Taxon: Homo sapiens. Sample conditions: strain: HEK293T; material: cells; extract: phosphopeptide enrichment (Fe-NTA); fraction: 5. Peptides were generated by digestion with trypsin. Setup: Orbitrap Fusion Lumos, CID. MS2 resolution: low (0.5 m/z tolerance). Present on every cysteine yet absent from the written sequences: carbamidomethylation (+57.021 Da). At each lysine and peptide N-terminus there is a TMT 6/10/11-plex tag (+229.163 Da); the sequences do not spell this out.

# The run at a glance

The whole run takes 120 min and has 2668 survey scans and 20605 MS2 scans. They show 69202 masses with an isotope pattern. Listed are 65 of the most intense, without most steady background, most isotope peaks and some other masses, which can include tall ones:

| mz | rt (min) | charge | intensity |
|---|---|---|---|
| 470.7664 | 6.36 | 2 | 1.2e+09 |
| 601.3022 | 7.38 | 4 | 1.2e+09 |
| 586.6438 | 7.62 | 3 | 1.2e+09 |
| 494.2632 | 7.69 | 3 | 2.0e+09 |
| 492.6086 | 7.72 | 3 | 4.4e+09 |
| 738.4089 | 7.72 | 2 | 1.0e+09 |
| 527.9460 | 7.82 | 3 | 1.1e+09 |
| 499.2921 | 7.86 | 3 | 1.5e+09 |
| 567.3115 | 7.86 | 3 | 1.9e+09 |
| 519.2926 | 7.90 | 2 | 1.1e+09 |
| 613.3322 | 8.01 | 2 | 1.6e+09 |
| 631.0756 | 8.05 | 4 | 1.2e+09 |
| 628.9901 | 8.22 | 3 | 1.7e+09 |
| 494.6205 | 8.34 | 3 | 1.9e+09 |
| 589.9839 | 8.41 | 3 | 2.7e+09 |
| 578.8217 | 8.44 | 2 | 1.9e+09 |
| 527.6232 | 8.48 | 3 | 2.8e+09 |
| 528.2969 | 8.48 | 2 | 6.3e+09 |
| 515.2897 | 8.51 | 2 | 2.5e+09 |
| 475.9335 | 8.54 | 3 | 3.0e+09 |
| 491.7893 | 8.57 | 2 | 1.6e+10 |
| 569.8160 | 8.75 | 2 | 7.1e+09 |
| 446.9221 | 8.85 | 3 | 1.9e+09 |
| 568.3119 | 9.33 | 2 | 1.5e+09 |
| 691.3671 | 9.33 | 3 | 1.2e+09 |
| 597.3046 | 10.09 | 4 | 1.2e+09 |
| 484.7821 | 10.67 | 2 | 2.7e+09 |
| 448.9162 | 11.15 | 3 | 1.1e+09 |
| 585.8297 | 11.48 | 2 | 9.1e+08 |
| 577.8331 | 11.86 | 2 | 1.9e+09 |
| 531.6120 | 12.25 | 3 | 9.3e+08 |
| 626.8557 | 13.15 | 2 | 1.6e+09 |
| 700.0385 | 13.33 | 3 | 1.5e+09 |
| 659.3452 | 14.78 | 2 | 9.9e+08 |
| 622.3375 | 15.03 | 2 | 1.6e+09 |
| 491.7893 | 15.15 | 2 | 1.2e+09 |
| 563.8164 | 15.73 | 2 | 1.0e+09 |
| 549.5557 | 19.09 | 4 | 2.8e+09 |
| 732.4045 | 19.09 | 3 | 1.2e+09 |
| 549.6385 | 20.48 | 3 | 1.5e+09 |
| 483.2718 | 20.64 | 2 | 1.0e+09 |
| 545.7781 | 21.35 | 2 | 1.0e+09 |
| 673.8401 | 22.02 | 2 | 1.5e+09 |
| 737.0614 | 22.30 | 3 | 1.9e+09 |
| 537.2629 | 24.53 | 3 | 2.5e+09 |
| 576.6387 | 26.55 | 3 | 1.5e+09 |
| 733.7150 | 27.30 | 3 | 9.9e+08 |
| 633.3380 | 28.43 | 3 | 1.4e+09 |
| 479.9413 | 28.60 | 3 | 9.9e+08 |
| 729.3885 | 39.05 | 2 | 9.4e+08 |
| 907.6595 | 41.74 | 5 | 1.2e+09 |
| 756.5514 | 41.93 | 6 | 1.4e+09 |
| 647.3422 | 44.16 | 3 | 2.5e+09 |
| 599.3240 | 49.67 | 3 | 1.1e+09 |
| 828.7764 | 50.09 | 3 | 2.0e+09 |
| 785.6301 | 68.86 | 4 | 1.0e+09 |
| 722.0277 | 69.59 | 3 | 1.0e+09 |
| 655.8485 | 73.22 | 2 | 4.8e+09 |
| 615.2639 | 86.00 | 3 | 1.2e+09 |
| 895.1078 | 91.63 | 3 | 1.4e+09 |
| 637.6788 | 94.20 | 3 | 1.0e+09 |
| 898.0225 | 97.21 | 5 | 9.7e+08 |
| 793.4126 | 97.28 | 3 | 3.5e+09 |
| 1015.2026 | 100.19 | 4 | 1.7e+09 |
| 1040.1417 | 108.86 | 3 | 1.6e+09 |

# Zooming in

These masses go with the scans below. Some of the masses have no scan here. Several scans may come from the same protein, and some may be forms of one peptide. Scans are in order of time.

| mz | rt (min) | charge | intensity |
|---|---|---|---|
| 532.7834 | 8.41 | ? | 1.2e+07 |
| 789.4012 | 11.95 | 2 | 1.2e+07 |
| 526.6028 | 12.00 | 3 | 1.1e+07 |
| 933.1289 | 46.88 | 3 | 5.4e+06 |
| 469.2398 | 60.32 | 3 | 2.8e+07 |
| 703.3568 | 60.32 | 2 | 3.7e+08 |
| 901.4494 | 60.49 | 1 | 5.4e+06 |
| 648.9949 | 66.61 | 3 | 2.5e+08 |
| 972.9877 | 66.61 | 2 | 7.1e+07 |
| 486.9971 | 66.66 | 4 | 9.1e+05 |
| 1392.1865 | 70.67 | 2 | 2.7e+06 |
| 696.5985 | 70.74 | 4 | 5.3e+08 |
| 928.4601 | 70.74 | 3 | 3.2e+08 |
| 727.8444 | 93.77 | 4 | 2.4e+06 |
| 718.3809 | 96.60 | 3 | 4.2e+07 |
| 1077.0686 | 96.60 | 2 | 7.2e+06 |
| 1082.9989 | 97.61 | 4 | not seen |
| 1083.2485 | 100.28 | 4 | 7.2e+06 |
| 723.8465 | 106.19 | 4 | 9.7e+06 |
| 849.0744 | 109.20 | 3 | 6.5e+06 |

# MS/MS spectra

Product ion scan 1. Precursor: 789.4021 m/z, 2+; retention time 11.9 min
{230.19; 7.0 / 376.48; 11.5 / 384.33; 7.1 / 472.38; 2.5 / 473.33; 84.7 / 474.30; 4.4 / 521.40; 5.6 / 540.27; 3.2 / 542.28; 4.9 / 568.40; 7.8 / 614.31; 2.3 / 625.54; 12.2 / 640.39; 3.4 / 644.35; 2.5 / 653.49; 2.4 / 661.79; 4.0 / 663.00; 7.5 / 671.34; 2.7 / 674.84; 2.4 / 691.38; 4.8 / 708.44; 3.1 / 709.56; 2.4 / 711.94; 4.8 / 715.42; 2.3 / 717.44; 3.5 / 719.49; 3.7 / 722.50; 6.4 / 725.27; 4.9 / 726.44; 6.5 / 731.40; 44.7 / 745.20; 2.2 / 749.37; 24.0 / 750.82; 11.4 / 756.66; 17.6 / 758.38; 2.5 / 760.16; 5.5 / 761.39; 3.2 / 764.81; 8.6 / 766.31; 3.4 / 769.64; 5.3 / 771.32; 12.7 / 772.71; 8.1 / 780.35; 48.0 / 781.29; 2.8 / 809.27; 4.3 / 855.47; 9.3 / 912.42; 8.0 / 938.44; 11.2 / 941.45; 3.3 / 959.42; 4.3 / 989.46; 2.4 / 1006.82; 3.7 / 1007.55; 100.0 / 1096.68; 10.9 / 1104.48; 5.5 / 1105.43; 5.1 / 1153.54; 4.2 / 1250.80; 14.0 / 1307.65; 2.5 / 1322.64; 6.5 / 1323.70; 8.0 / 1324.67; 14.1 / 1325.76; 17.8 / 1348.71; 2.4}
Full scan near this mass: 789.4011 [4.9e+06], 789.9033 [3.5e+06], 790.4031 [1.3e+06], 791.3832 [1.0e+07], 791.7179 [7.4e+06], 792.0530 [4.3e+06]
Matched peaks:
376.48	y(1) +K
473.33	y(2) +P
640.39	y(3) +S[Phospho]
769.64	y(4) +E
384.33	b(2) +PG
568.40	b(4) +PS
625.54	b(5) +G
722.50	b(6) +P
938.44	b(8) +SE
542.28	y(3)-H3PO4
671.34	y(4)-H3PO4
758.38	y(5)-H3PO4
855.47	y(6)-H3PO4
1096.68	y(9)-H3PO4
1153.54	y(10)-H3PO4
1007.55	b(9)-H3PO4
1104.48	b(10)-H3PO4
780.35	precursor-H2O^2+
474.30	y(2) isotope
Candidates, best first:
1. PGPSGPSES[Phospho]PK 99%
Protein: Chromosome alignment-maintaining phosphoprotein 1 (CHAMP1, Q96JM3)

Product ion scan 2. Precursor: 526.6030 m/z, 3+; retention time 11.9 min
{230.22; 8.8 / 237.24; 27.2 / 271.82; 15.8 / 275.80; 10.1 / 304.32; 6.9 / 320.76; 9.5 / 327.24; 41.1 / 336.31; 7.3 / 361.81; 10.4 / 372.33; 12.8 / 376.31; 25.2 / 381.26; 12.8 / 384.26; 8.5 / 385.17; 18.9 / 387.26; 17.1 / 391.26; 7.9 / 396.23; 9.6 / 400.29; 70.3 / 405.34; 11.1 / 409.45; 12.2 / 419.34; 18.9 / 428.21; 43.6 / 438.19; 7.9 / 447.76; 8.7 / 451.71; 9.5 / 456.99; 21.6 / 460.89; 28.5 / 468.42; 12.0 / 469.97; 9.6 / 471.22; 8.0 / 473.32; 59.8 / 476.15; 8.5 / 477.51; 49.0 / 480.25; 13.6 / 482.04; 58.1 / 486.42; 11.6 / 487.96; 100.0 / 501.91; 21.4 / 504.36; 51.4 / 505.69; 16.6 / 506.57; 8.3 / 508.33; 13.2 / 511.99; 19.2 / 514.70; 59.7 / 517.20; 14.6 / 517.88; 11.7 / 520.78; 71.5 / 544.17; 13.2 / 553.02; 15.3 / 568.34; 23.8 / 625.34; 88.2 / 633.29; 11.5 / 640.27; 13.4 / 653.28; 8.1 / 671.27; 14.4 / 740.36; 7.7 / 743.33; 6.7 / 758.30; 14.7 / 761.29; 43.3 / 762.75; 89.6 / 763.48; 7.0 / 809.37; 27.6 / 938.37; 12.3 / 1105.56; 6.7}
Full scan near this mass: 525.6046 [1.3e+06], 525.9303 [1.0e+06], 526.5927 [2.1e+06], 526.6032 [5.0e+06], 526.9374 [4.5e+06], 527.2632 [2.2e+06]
The same neutral mass as scan 1, in a different charge state and at about the same time. The peaks in common include that scan's b(2), b(4), b(5), y(1), y(2) and y(3).
Matched peaks:
376.31	y(1) +K
473.32	y(2) +P
237.24	y(2)^2+
640.27	y(3) +S[Phospho]
320.76	y(3)^2+
385.17	y(4)^2+ +E
477.51	y(6)^2+ +PS
505.69	y(7)^2+ +G
327.24	b(1) +P
384.26	b(2) +G
568.34	b(4) +PS
625.34	b(5) +G
361.81	b(6)^2+ +P
809.37	b(7) +S
405.34	b(7)^2+
469.97	b(8)^2+ +E
1105.56	b(9) +S[Phospho]
271.82	y(3)-H3PO4^2+
336.31	y(4)-H3PO4^2+
468.42	y(6)-H2O^2+
456.99	y(7)-H3PO4^2+
304.32	b(5)-H2O^2+
396.23	b(7)-H2O^2+
460.89	b(8)-H2O^2+
504.36	b(9)-H3PO4^2+
428.21	y(6)-H3PO4^2+ or y(5)^2+
520.78	precursor-H2O^3+
Candidates, best first:
1. PGPSGPSES[Phospho]PK 99%
Protein: Chromosome alignment-maintaining phosphoprotein 1 (CHAMP1, Q96JM3)

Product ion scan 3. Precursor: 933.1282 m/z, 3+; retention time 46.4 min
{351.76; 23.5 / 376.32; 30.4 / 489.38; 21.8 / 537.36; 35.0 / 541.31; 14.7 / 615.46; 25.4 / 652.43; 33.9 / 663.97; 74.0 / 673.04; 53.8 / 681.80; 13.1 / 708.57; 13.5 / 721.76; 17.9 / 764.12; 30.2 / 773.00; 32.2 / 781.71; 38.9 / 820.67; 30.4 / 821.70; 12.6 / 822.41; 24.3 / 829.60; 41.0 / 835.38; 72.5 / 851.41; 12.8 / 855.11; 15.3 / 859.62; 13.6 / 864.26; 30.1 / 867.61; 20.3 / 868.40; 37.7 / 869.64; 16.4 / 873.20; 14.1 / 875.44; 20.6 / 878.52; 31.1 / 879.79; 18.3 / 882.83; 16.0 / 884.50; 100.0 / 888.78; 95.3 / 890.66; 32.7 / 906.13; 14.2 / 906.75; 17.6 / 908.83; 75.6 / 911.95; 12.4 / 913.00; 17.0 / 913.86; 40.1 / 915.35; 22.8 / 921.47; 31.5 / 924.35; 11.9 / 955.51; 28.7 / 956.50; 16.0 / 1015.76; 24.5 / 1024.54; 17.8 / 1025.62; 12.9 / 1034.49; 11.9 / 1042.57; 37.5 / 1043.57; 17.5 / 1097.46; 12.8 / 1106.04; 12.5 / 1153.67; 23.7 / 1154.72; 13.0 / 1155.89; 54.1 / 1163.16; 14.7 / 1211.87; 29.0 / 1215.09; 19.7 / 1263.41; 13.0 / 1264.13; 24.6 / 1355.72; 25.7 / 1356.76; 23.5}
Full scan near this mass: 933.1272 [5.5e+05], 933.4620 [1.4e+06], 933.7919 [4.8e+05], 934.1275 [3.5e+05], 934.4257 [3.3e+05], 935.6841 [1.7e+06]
Matched peaks:
376.32	y(1) +K
489.38	y(2) +I
652.43	y(3) +Y
868.40	y(5) +SE
955.51	y(6) +S
1042.57	y(7) +S
1355.72	y(10) +AEL
351.76	b(2)^2+ +KD
537.36	b(5)^2+ +NQE
721.76	b(8)^2+ +SS[Phospho]D
878.52	b(11)^2+ +AEL
1211.87	b(17)^2+
615.46	b(7)-H3PO4^2+
673.04	b(8)-H3PO4^2+
708.57	b(9)-H3PO4^2+
773.00	b(10)-H3PO4^2+
829.60	b(11)-H3PO4^2+
873.20	b(12)-H3PO4^2+
913.00	b(12)-H2O^2+
1024.54	y(7)-H2O or b(15)-H3PO4^2+
1106.04	y(17)^2+ or b(16)-H3PO4^2+
956.50	y(6) isotope
1043.57	y(7) isotope
1356.76	y(10) isotope
Candidates, best first:
1. KDNQESS[Phospho]DAELSSSEYIK 55%
2. KDNQES[Phospho]SDAELSSSEYIK 40%
Localization is not certain.
Protein: Chromosome alignment-maintaining phosphoprotein 1 (CHAMP1, Q96JM3)

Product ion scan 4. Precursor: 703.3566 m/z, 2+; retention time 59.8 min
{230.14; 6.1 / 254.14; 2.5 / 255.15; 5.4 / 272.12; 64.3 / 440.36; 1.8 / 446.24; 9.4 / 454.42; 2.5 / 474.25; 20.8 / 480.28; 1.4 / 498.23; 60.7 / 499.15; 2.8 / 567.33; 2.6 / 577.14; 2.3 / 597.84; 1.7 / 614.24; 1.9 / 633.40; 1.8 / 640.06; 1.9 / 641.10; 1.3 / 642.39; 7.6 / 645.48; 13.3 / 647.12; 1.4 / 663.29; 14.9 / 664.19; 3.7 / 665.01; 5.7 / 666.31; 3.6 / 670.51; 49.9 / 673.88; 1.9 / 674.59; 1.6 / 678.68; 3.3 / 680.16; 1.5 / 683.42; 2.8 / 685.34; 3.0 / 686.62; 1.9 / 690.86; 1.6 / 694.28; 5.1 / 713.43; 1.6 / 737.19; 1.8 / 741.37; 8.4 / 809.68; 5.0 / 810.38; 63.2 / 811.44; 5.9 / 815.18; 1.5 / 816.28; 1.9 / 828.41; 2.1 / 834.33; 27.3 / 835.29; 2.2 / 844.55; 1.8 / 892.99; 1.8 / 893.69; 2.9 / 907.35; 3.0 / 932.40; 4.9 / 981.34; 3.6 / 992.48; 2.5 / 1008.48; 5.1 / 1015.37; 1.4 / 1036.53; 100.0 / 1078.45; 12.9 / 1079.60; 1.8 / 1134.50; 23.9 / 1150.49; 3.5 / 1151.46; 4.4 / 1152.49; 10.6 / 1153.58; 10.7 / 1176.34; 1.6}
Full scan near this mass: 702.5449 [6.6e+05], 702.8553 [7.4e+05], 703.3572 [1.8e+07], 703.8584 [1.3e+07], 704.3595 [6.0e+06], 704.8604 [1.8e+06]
Matched peaks:
272.12	y(2) +PR
498.23	y(4) +PE
932.40	y(8)
474.25	b(2) +PF
642.39	b(4) +PA
741.37	b(5) +V
1134.50	b(8) +S[Phospho]PE
254.14	y(2)-H2O
255.15	y(2)-NH3
567.33	y(5)-H3PO4
666.31	y(6)-H3PO4
834.33	y(8)-H3PO4
981.34	y(9)-H3PO4
810.38	b(6)-H3PO4
907.35	b(7)-H3PO4
1036.53	b(8)-H3PO4
446.24	a(2)
694.28	precursor-H2O^2+
499.15	y(4) isotope
811.44	b(6)-H3PO4 isotope
Candidates, best first:
1. PFPAVS[Phospho]PEPR 99%
Protein: Chromosome alignment-maintaining phosphoprotein 1 (CHAMP1, Q96JM3)

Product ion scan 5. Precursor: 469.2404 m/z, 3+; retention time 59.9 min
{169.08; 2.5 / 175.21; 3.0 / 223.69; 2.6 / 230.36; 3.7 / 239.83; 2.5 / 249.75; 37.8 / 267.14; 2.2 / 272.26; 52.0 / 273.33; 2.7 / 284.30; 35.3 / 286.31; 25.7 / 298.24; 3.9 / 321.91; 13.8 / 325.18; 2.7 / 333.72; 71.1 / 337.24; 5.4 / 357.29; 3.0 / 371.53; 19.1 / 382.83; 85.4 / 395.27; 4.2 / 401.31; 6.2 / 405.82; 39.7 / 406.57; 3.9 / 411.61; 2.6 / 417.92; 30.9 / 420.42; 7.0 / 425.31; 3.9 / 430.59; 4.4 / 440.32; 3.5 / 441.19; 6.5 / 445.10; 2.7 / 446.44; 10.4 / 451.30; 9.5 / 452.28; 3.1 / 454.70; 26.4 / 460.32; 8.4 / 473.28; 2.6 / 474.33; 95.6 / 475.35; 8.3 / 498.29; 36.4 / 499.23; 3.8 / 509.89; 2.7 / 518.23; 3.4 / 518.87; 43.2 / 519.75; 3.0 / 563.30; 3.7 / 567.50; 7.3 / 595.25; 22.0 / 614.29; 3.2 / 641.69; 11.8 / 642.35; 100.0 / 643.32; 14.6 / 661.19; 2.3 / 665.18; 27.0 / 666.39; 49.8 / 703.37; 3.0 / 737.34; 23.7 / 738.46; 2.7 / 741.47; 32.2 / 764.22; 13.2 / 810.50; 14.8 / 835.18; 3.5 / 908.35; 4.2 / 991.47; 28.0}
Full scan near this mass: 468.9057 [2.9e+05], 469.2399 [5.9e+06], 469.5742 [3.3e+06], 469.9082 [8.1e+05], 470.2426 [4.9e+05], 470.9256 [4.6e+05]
The same neutral mass as scan 4, at another charge and at about the same time. Recurring here: scan 4's b(2), b(4), b(5), y(2) and y(4).
Matched peaks:
175.21	y(1) +R
272.26	y(2) +P
401.31	y(3) +E
498.29	y(4) +P
249.75	y(4)^2+
665.18	y(5) +S[Phospho]
764.22	y(6) +V
382.83	y(6)^2+
474.33	b(2) +PF
286.31	b(3)^2+ +P
642.35	b(4) +A
321.91	b(4)^2+
741.47	b(5) +V
371.53	b(5)^2+
908.35	b(6) +S[Phospho]
284.30	y(5)-H3PO4^2+
737.34	y(7)-H3PO4
810.50	b(6)-H3PO4
405.82	b(6)-H3PO4^2+
518.87	b(8)-H3PO4^2+
417.92	y(8)-H3PO4^2+ or y(7)^2+
454.70	b(6)^2+ or b(7)-H3PO4^2+
475.35	b(2) isotope
499.23	y(4) isotope
643.32	b(4) isotope
738.46	y(7)-H3PO4 isotope
Candidates, best first:
1. PFPAVS[Phospho]PEPR 99%
Protein: Chromosome alignment-maintaining phosphoprotein 1 (CHAMP1, Q96JM3)

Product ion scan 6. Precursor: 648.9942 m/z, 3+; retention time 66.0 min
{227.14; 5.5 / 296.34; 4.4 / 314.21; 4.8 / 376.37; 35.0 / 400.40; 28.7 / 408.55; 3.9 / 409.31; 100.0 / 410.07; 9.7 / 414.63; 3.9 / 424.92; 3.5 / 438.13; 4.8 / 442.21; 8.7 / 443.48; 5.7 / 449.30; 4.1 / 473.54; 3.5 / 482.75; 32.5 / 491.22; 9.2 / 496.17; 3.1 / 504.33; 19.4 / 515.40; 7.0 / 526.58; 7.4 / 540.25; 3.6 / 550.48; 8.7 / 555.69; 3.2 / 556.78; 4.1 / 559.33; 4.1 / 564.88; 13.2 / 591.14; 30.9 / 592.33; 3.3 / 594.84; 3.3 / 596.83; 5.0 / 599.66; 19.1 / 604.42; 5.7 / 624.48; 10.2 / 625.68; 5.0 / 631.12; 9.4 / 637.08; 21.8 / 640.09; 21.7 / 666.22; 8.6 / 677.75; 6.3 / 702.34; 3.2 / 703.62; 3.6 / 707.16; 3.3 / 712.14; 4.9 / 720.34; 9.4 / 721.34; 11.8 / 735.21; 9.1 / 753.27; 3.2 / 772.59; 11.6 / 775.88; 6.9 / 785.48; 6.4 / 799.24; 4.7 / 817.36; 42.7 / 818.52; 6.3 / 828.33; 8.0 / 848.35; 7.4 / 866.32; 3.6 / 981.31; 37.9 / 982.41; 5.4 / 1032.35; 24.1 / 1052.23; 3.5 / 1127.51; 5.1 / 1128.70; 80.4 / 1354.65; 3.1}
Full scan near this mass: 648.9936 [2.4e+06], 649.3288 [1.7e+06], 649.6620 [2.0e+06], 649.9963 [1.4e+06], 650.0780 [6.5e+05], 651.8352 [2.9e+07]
Matched peaks:
376.37	y(1) +K
504.33	y(2) +Q
591.14	y(3) +S
296.34	y(3)^2+
720.34	y(4) +E
817.36	y(5) +P
409.31	y(5)^2+
482.75	y(6)^2+ +F
540.25	y(7)^2+ +D
596.83	y(8)^2+ +L
640.09	y(9)^2+ +S
666.22	b(4)
753.27	b(5) +S
866.32	b(6) +L
981.31	b(7) +D
491.22	b(7)^2+
1128.70	b(8) +F
564.88	b(8)^2+
1354.65	b(10) +PE
677.75	b(10)^2+
721.34	b(11)^2+ +S
785.48	b(12)^2+ +Q
702.34	y(4)-H2O
735.21	b(5)-H2O
848.35	b(6)-H2O
442.21	b(7)-H3PO4^2+
555.69	b(8)-H2O^2+
1127.51	b(9)-H3PO4
592.33	y(3) isotope
818.52	y(5) isotope
982.41	b(7) isotope
Candidates, best first:
1. TS[Phospho]PASLDFPESQK 95%
Protein: Chromosome alignment-maintaining phosphoprotein 1 (CHAMP1, Q96JM3)

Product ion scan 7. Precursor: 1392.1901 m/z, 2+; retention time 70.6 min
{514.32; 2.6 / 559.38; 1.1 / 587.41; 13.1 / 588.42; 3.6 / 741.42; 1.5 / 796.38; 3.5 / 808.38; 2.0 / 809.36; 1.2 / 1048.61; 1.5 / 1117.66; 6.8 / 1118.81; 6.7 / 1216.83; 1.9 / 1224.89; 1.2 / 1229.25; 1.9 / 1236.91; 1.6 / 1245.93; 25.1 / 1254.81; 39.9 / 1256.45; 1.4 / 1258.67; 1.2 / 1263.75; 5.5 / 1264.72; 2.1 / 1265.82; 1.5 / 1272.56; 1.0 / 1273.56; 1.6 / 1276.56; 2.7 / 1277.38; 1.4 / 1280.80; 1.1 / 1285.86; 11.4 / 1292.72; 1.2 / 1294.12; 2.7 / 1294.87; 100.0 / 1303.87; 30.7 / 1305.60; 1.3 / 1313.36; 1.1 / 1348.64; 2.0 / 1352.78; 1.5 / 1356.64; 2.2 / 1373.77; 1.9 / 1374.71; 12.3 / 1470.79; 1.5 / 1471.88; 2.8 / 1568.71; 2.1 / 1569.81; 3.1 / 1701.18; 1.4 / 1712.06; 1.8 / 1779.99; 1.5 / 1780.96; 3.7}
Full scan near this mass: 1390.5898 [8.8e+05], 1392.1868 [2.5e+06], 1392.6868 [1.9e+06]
Matched peaks:
514.32	y(4)
1568.71	y(13)
587.41	b(1) +K
808.38	y(8)-H3PO4
1373.77	y(12)-H3PO4
1470.79	y(13)-H3PO4
1117.66	b(7)-H3PO4
1294.87	b(8)-H2O
1779.99	b(12)-H3PO4
588.42	b(1) isotope
Candidates, best first:
1. KPGPPLS[Phospho]PEIRS[Phospho]PAGS[Phospho]PELR 98%
Protein: Chromosome alignment-maintaining phosphoprotein 1 (CHAMP1, Q96JM3)

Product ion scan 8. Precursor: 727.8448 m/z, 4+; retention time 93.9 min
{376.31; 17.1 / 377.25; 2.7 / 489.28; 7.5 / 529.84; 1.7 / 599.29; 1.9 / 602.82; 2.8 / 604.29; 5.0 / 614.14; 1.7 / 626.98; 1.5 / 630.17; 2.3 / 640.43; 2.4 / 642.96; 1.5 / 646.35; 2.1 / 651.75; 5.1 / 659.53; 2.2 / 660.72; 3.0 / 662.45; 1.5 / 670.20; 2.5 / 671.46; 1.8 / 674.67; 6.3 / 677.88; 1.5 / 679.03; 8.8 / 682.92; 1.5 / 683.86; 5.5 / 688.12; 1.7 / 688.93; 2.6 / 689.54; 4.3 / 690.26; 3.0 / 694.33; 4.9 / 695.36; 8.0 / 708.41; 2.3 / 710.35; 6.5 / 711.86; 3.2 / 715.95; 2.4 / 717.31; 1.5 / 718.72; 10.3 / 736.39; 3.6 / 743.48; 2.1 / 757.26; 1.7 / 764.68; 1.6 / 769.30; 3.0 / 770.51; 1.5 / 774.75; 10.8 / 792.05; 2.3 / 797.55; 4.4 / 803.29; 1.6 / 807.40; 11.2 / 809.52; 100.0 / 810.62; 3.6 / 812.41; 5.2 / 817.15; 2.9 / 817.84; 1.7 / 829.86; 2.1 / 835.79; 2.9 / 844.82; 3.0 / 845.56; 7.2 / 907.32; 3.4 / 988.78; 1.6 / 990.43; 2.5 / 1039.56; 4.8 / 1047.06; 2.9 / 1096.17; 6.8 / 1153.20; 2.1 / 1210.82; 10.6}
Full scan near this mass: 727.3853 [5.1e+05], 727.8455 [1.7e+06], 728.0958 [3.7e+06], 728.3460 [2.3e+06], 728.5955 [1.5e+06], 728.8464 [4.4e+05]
Matched peaks:
376.31	y(1) +K
489.28	y(2) +I
604.29	y(3) +D
718.72	y(4) +N
1039.56	b(16)^2+
1096.17	b(17)^2+ +I
1153.20	b(18)^2+ +N
1210.82	b(19)^2+ +D
708.41	b(10)-H3PO4^2+
807.40	b(12)-H3PO4^2+
990.43	b(16)-H3PO4^2+
1047.06	b(17)-H3PO4^2+
377.25	y(1) isotope
Candidates, best first:
1. GYLT[Phospho]DLNS[Phospho]M[Oxidation]IPTHGGDINDIK 60%
2. GYLT[Phospho]DLNSM[Oxidation]IPT[Phospho]HGGDINDIK 10%
3. GY[Phospho]LTDLNS[Phospho]M[Oxidation]IPTHGGDINDIK 5%
4. GYLTDLNS[Phospho]M[Oxidation]IPT[Phospho]HGGDINDIK 5%
Localization is not certain.
Protein: Pre-mRNA-processing factor 6 (PRPF6, O94906)

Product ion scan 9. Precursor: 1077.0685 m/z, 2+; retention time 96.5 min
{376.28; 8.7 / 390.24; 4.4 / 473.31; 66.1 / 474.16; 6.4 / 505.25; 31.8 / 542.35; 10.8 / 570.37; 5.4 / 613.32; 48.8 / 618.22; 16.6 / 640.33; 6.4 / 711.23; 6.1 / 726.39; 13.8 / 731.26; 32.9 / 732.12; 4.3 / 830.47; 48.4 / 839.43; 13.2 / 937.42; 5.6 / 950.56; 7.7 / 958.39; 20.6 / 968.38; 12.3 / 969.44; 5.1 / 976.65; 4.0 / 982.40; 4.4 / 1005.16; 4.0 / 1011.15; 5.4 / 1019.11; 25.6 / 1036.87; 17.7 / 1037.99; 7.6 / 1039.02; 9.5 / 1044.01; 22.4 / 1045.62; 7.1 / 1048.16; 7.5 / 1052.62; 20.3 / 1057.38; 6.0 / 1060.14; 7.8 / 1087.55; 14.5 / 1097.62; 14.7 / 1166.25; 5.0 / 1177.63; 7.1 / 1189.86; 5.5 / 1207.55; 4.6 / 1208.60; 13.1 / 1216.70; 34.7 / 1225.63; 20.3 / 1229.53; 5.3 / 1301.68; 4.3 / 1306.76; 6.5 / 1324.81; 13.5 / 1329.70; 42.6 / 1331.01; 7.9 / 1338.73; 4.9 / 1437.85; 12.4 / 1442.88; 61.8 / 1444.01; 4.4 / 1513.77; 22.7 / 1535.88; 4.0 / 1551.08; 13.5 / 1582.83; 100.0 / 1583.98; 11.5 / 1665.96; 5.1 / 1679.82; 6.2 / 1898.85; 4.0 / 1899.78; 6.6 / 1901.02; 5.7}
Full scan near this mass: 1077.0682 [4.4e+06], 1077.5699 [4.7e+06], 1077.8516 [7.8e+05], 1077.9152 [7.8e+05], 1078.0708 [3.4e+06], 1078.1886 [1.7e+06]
Matched peaks:
376.28	y(1) +K
473.31	y(2) +P
640.33	y(3) +S[Phospho]
711.23	y(4) +A
937.42	y(6) +LL
1535.88	y(11)
390.24	b(1) +C
505.25	b(2) +D
618.22	b(3) +I
731.26	b(4) +L
830.47	b(5) +V
958.39	b(6) +Q
1087.55	b(7) +E
1216.70	b(8) +E
1329.70	b(9) +L
1442.88	b(10) +L
1513.77	b(11) +A
542.35	y(3)-H3PO4
726.39	y(5)-H3PO4
839.43	y(6)-H3PO4
1097.62	y(8)-H3PO4
1177.63	y(8)-H2O
1225.63	y(9)-H3PO4
1306.76	y(9)-NH3
1324.81	y(10)-H3PO4
1437.85	y(11)-H3PO4
1665.96	y(13)-H3PO4
1582.83	b(12)-H3PO4
1679.82	b(13)-H3PO4
1301.68	a(9)
613.32	y(4)-H3PO4 or y(9)-H3PO4^2+
474.16	y(2) isotope
732.12	b(4) isotope
1444.01	b(10) isotope
1583.98	b(12)-H3PO4 isotope
Candidates, best first:
1. CDILVQEELLAS[Phospho]PK 99%
Protein: Chromosome alignment-maintaining phosphoprotein 1 (CHAMP1, Q96JM3)

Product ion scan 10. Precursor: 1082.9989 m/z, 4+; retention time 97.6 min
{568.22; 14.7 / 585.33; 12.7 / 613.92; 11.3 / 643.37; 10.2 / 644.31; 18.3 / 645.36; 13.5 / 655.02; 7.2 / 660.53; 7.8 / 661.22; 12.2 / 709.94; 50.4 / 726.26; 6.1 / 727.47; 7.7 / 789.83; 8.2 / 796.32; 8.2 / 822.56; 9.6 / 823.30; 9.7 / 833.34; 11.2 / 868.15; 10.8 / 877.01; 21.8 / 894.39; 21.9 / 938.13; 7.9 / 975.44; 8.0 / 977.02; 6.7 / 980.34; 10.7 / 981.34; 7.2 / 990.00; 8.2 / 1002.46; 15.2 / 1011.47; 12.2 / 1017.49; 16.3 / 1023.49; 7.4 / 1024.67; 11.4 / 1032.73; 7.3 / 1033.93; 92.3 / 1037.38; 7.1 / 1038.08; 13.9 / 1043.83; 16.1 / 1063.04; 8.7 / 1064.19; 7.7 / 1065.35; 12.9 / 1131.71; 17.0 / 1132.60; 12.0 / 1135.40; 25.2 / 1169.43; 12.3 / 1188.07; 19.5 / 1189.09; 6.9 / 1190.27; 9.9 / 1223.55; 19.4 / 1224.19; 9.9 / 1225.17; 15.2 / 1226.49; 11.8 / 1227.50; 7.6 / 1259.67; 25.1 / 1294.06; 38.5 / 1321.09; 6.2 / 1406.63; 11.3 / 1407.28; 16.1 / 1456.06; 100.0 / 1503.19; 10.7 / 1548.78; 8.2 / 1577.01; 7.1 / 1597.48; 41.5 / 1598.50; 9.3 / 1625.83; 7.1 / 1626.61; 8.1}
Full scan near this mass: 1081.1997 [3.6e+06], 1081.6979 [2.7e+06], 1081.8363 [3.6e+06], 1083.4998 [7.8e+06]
Matched peaks:
568.22	y(4)
655.02	y(5) +S
726.26	y(6) +A
894.39	y(8) +PA
1135.40	y(11) +GPS
709.94	y(13)^2+ +PW
1033.93	y(19)^2+
1503.19	y(29)^2+
1169.43	b(8)
585.33	b(8)^2+
1226.49	b(9) +G
613.92	b(9)^2+
789.83	b(13)^2+
833.34	b(14)^2+ +S
877.01	b(15)^2+ +S
990.00	b(17)^2+ +PE
1131.71	b(20)^2+ +SPV
1188.07	b(21)^2+ +L
1456.06	b(26)^2+
1597.48	b(28)^2+ +PW
796.32	y(8)-H3PO4
980.34	y(10)-H3PO4
1037.38	y(11)-H3PO4
1626.61	y(15)-H2O
1294.06	b(24)-H3PO4^2+
1406.63	b(26)-H3PO4^2+
1577.01	b(29)-H3PO4^2+
661.22	y(12)^2+ or y(13)-H3PO4^2+
1223.55	y(12)-H3PO4 or b(22)^2+
1227.50	b(9) isotope
Candidates, best first:
1. QSHFPETLGPPSASSPESPVLAAS[Phospho]PEPWGPSPAASPES[Phospho]R with an M+1 precursor 40%
2. QSHFPETLGPPSASSPESPVLAAS[Phospho]PEPWGPSPAAS[Phospho]PESR with an M+1 precursor 25%
3. QSHFPETLGPPSASSPES[Phospho]PVLAASPEPWGPSPAASPES[Phospho]R with an M+1 precursor 15%
4. QSHFPETLGPPSASSPES[Phospho]PVLAASPEPWGPSPAAS[Phospho]PESR with an M+1 precursor 10%
Localization is not certain.
Protein: Chromosome alignment-maintaining phosphoprotein 1 (CHAMP1, Q96JM3)

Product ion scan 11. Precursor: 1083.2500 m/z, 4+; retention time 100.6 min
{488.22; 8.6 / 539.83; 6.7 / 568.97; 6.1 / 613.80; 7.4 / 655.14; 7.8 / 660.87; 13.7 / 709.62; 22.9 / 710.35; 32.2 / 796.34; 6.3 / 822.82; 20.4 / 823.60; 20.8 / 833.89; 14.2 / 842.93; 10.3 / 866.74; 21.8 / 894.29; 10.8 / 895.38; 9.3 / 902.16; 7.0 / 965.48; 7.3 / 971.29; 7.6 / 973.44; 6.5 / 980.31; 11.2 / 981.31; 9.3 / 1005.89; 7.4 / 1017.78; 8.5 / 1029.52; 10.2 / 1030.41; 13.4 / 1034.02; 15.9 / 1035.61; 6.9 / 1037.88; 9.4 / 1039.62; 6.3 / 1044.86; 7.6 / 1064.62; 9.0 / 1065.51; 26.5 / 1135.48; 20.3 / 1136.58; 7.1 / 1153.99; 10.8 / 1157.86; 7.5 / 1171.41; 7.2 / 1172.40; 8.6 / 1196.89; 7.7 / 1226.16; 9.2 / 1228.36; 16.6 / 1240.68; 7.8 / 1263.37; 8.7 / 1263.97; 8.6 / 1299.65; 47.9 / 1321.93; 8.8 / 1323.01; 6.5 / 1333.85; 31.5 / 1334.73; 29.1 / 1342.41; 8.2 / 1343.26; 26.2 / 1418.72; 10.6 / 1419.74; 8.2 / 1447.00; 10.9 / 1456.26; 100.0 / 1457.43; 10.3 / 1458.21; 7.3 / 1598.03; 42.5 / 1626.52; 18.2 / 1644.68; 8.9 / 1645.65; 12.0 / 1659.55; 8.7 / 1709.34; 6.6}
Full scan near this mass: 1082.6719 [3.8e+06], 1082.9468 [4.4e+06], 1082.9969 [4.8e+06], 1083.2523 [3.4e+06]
Matched peaks:
488.22	y(4)
655.14	y(5) +S[Phospho]
894.29	y(8) +PAA
539.83	y(10)^2+ +PS
1135.48	y(11) +G
1418.72	y(13) +PW
1644.68	y(15) +PE
822.82	y(15)^2+
902.16	y(17)^2+ +AS
613.80	b(9)^2+
965.48	b(16)^2+
1030.41	b(17)^2+ +E
1171.41	b(20)^2+ +SPV
1228.36	b(21)^2+ +L
1263.97	b(22)^2+ +A
796.34	y(8)-H3PO4
660.87	y(13)-H3PO4^2+
1039.62	b(7)-NH3
1333.85	b(24)-H2O^2+
1342.41	b(25)-H3PO4^2+ or b(24)^2+
1136.58	y(11) isotope
1419.74	y(13) isotope
Candidates, best first:
1. QSHFPETLGPPSASS[Phospho]PESPVLAASPEPWGPSPAAS[Phospho]PESR with an M+2 precursor 35%
2. QSHFPETLGPPSASSPES[Phospho]PVLAASPEPWGPSPAAS[Phospho]PESR with an M+2 precursor 20%
3. QSHFPETLGPPSAS[Phospho]SPESPVLAASPEPWGPSPAAS[Phospho]PESR with an M+2 precursor 10%
4. QSHFPETLGPPSASSPESPVLAAS[Phospho]PEPWGPSPAAS[Phospho]PESR with an M+2 precursor 10%
Localization is not certain.
Protein: Chromosome alignment-maintaining phosphoprotein 1 (CHAMP1, Q96JM3), if the peptide is right

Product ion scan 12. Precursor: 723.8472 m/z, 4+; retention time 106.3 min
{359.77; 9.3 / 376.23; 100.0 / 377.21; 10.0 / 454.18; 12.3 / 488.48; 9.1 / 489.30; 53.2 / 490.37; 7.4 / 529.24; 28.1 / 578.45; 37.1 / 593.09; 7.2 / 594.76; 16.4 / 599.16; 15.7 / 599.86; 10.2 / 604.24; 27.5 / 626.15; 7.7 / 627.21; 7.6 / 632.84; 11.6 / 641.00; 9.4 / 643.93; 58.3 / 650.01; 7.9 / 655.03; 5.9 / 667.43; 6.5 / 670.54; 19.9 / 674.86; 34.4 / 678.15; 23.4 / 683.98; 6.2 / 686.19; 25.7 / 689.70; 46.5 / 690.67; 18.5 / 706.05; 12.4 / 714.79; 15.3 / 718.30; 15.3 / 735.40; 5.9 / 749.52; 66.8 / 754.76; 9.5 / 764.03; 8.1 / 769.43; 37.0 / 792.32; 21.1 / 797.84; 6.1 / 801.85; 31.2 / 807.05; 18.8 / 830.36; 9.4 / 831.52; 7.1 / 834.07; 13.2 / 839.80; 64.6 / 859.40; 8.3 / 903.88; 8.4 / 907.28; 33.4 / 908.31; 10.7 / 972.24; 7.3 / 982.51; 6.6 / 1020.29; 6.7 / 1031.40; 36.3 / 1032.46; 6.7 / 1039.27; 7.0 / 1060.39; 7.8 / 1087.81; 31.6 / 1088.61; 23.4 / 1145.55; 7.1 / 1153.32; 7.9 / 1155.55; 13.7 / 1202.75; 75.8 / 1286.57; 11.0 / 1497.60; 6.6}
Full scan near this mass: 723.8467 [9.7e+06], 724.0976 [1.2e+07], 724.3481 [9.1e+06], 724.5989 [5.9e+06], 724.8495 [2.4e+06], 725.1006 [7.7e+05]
Matched peaks:
376.23	y(1) +K
489.30	y(2) +I
604.24	y(3) +D
718.30	y(4) +N
359.77	y(4)^2+
1060.39	y(8)
650.01	y(10)^2+ +TH
754.76	y(12)^2+ +IP
903.88	y(14)^2+ +S[Phospho]M
859.40	b(5)
972.24	b(6) +L
1497.60	b(10)
749.52	b(10)^2+
797.84	b(11)^2+ +P
1031.40	b(16)^2+
1087.81	b(17)^2+ +I
1202.75	b(19)^2+ +ND
1155.55	b(8)-H3PO4
1286.57	b(9)-H3PO4
982.51	b(16)-H3PO4^2+
1039.27	b(17)-H3PO4^2+
1153.32	b(19)-H3PO4^2+
641.00	y(10)-H2O^2+ or y(15)^3+
377.21	y(1) isotope
490.37	y(2) isotope
Candidates, best first:
1. GY[Phospho]LTDLNS[Phospho]MIPTHGGDINDIK 50%
2. GYLT[Phospho]DLNS[Phospho]MIPTHGGDINDIK 45%
Localization is not certain.
Protein: Pre-mRNA-processing factor 6 (PRPF6, O94906)

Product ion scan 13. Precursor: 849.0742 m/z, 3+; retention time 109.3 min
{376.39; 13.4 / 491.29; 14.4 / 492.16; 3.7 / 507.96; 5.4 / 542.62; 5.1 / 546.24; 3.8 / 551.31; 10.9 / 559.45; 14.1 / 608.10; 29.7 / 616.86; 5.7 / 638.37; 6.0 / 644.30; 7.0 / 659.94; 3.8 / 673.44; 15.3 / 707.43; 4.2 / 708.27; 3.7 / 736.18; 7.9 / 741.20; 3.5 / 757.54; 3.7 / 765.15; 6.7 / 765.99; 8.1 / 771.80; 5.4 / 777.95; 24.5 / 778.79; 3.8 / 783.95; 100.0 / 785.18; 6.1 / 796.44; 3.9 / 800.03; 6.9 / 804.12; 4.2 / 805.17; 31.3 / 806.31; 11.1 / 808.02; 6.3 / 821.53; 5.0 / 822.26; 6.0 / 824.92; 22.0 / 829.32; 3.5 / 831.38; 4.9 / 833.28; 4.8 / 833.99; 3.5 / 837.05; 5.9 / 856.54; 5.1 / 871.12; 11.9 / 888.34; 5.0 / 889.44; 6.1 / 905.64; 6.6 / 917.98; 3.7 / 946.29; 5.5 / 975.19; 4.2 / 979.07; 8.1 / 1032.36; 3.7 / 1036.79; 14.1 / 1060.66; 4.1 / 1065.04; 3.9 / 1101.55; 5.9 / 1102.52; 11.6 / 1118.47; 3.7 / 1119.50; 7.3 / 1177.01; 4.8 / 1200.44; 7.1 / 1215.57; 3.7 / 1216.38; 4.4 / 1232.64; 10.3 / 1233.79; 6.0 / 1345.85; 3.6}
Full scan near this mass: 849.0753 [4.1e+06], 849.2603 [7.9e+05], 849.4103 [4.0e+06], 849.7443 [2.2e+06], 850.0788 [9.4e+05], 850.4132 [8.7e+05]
Matched peaks:
376.39	y(1) +K
491.29	y(2) +D
638.37	y(3) +F
1200.44	y(7)
829.32	y(12)^2+
644.30	b(4)
1119.50	b(9)
1232.64	b(10) +I
616.86	b(10)^2+
1345.85	b(11) +L
673.44	b(11)^2+
871.12	b(14)^2+ +S[Phospho]DI
707.43	y(4)-H3PO4
1215.57	y(8)-H3PO4
1101.55	b(9)-H2O
551.31	b(9)-H2O^2+
979.07	b(16)-H3PO4^2+
1036.79	b(17)-H3PO4^2+
805.17	y(4) or b(13)-H2O^2+
492.16	y(2) isotope
1233.79	b(10) isotope
Candidates, best first:
1. LSTIDESGSILS[Phospho]DIS[Phospho]FDK 99%
Protein: Rac GTPase-activating protein 1 (RACGAP1, Q9H0H5)

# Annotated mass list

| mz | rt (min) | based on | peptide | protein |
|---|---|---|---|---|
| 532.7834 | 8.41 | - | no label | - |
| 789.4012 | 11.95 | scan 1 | PGPSGPSES[Phospho]PK | CHAMP1 |
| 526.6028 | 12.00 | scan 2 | PGPSGPSES[Phospho]PK | CHAMP1 |
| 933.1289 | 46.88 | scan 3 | KDNQESS[Phospho]DAELSSSEYIK (site uncertain) | CHAMP1 |
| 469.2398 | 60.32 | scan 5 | PFPAVS[Phospho]PEPR | CHAMP1 |
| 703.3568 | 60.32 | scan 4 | PFPAVS[Phospho]PEPR | CHAMP1 |
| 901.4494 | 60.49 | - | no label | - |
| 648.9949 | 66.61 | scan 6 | TS[Phospho]PASLDFPESQK | CHAMP1 |
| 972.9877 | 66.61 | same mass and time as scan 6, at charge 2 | TS[Phospho]PASLDFPESQK | CHAMP1 |
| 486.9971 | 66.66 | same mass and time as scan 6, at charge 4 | TS[Phospho]PASLDFPESQK | CHAMP1 |
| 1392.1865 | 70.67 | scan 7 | KPGPPLS[Phospho]PEIRS[Phospho]PAGS[Phospho]PELR | CHAMP1 |
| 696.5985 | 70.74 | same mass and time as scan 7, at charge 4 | KPGPPLS[Phospho]PEIRS[Phospho]PAGS[Phospho]PELR | CHAMP1 |
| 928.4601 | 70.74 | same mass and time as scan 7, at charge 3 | KPGPPLS[Phospho]PEIRS[Phospho]PAGS[Phospho]PELR | CHAMP1 |
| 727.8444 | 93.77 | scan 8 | GYLT[Phospho]DLNS[Phospho]M[Oxidation]IPTHGGDINDIK (site uncertain) | PRPF6 |
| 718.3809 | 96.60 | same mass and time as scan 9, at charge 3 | CDILVQEELLAS[Phospho]PK | CHAMP1 |
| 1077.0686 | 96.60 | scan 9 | CDILVQEELLAS[Phospho]PK | CHAMP1 |
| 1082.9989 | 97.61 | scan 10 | QSHFPETLGPPSASSPESPVLAAS[Phospho]PEPWGPSPAASPES[Phospho]R with an M+1 precursor (site uncertain) | CHAMP1 |
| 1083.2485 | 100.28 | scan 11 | QSHFPETLGPPSASS[Phospho]PESPVLAASPEPWGPSPAAS[Phospho]PESR with an M+2 precursor (only a guess) | CHAMP1, if the peptide is right |
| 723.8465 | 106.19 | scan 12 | GY[Phospho]LTDLNS[Phospho]MIPTHGGDINDIK (site uncertain) | PRPF6 |
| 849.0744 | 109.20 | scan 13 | LSTIDESGSILS[Phospho]DIS[Phospho]FDK | RACGAP1 |

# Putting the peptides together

- Scans 1, 2, 3, 4, 5, 6, 7, 9 and 10: 7 peptides of Chromosome alignment-maintaining phosphoprotein 1 (CHAMP1, Q96JM3). These scans cover residues 230-268, 292-301, 421-440, 458-470, 499-509, 592-605 and 621-638 of its 812 residues. Scan 11 may belong here too.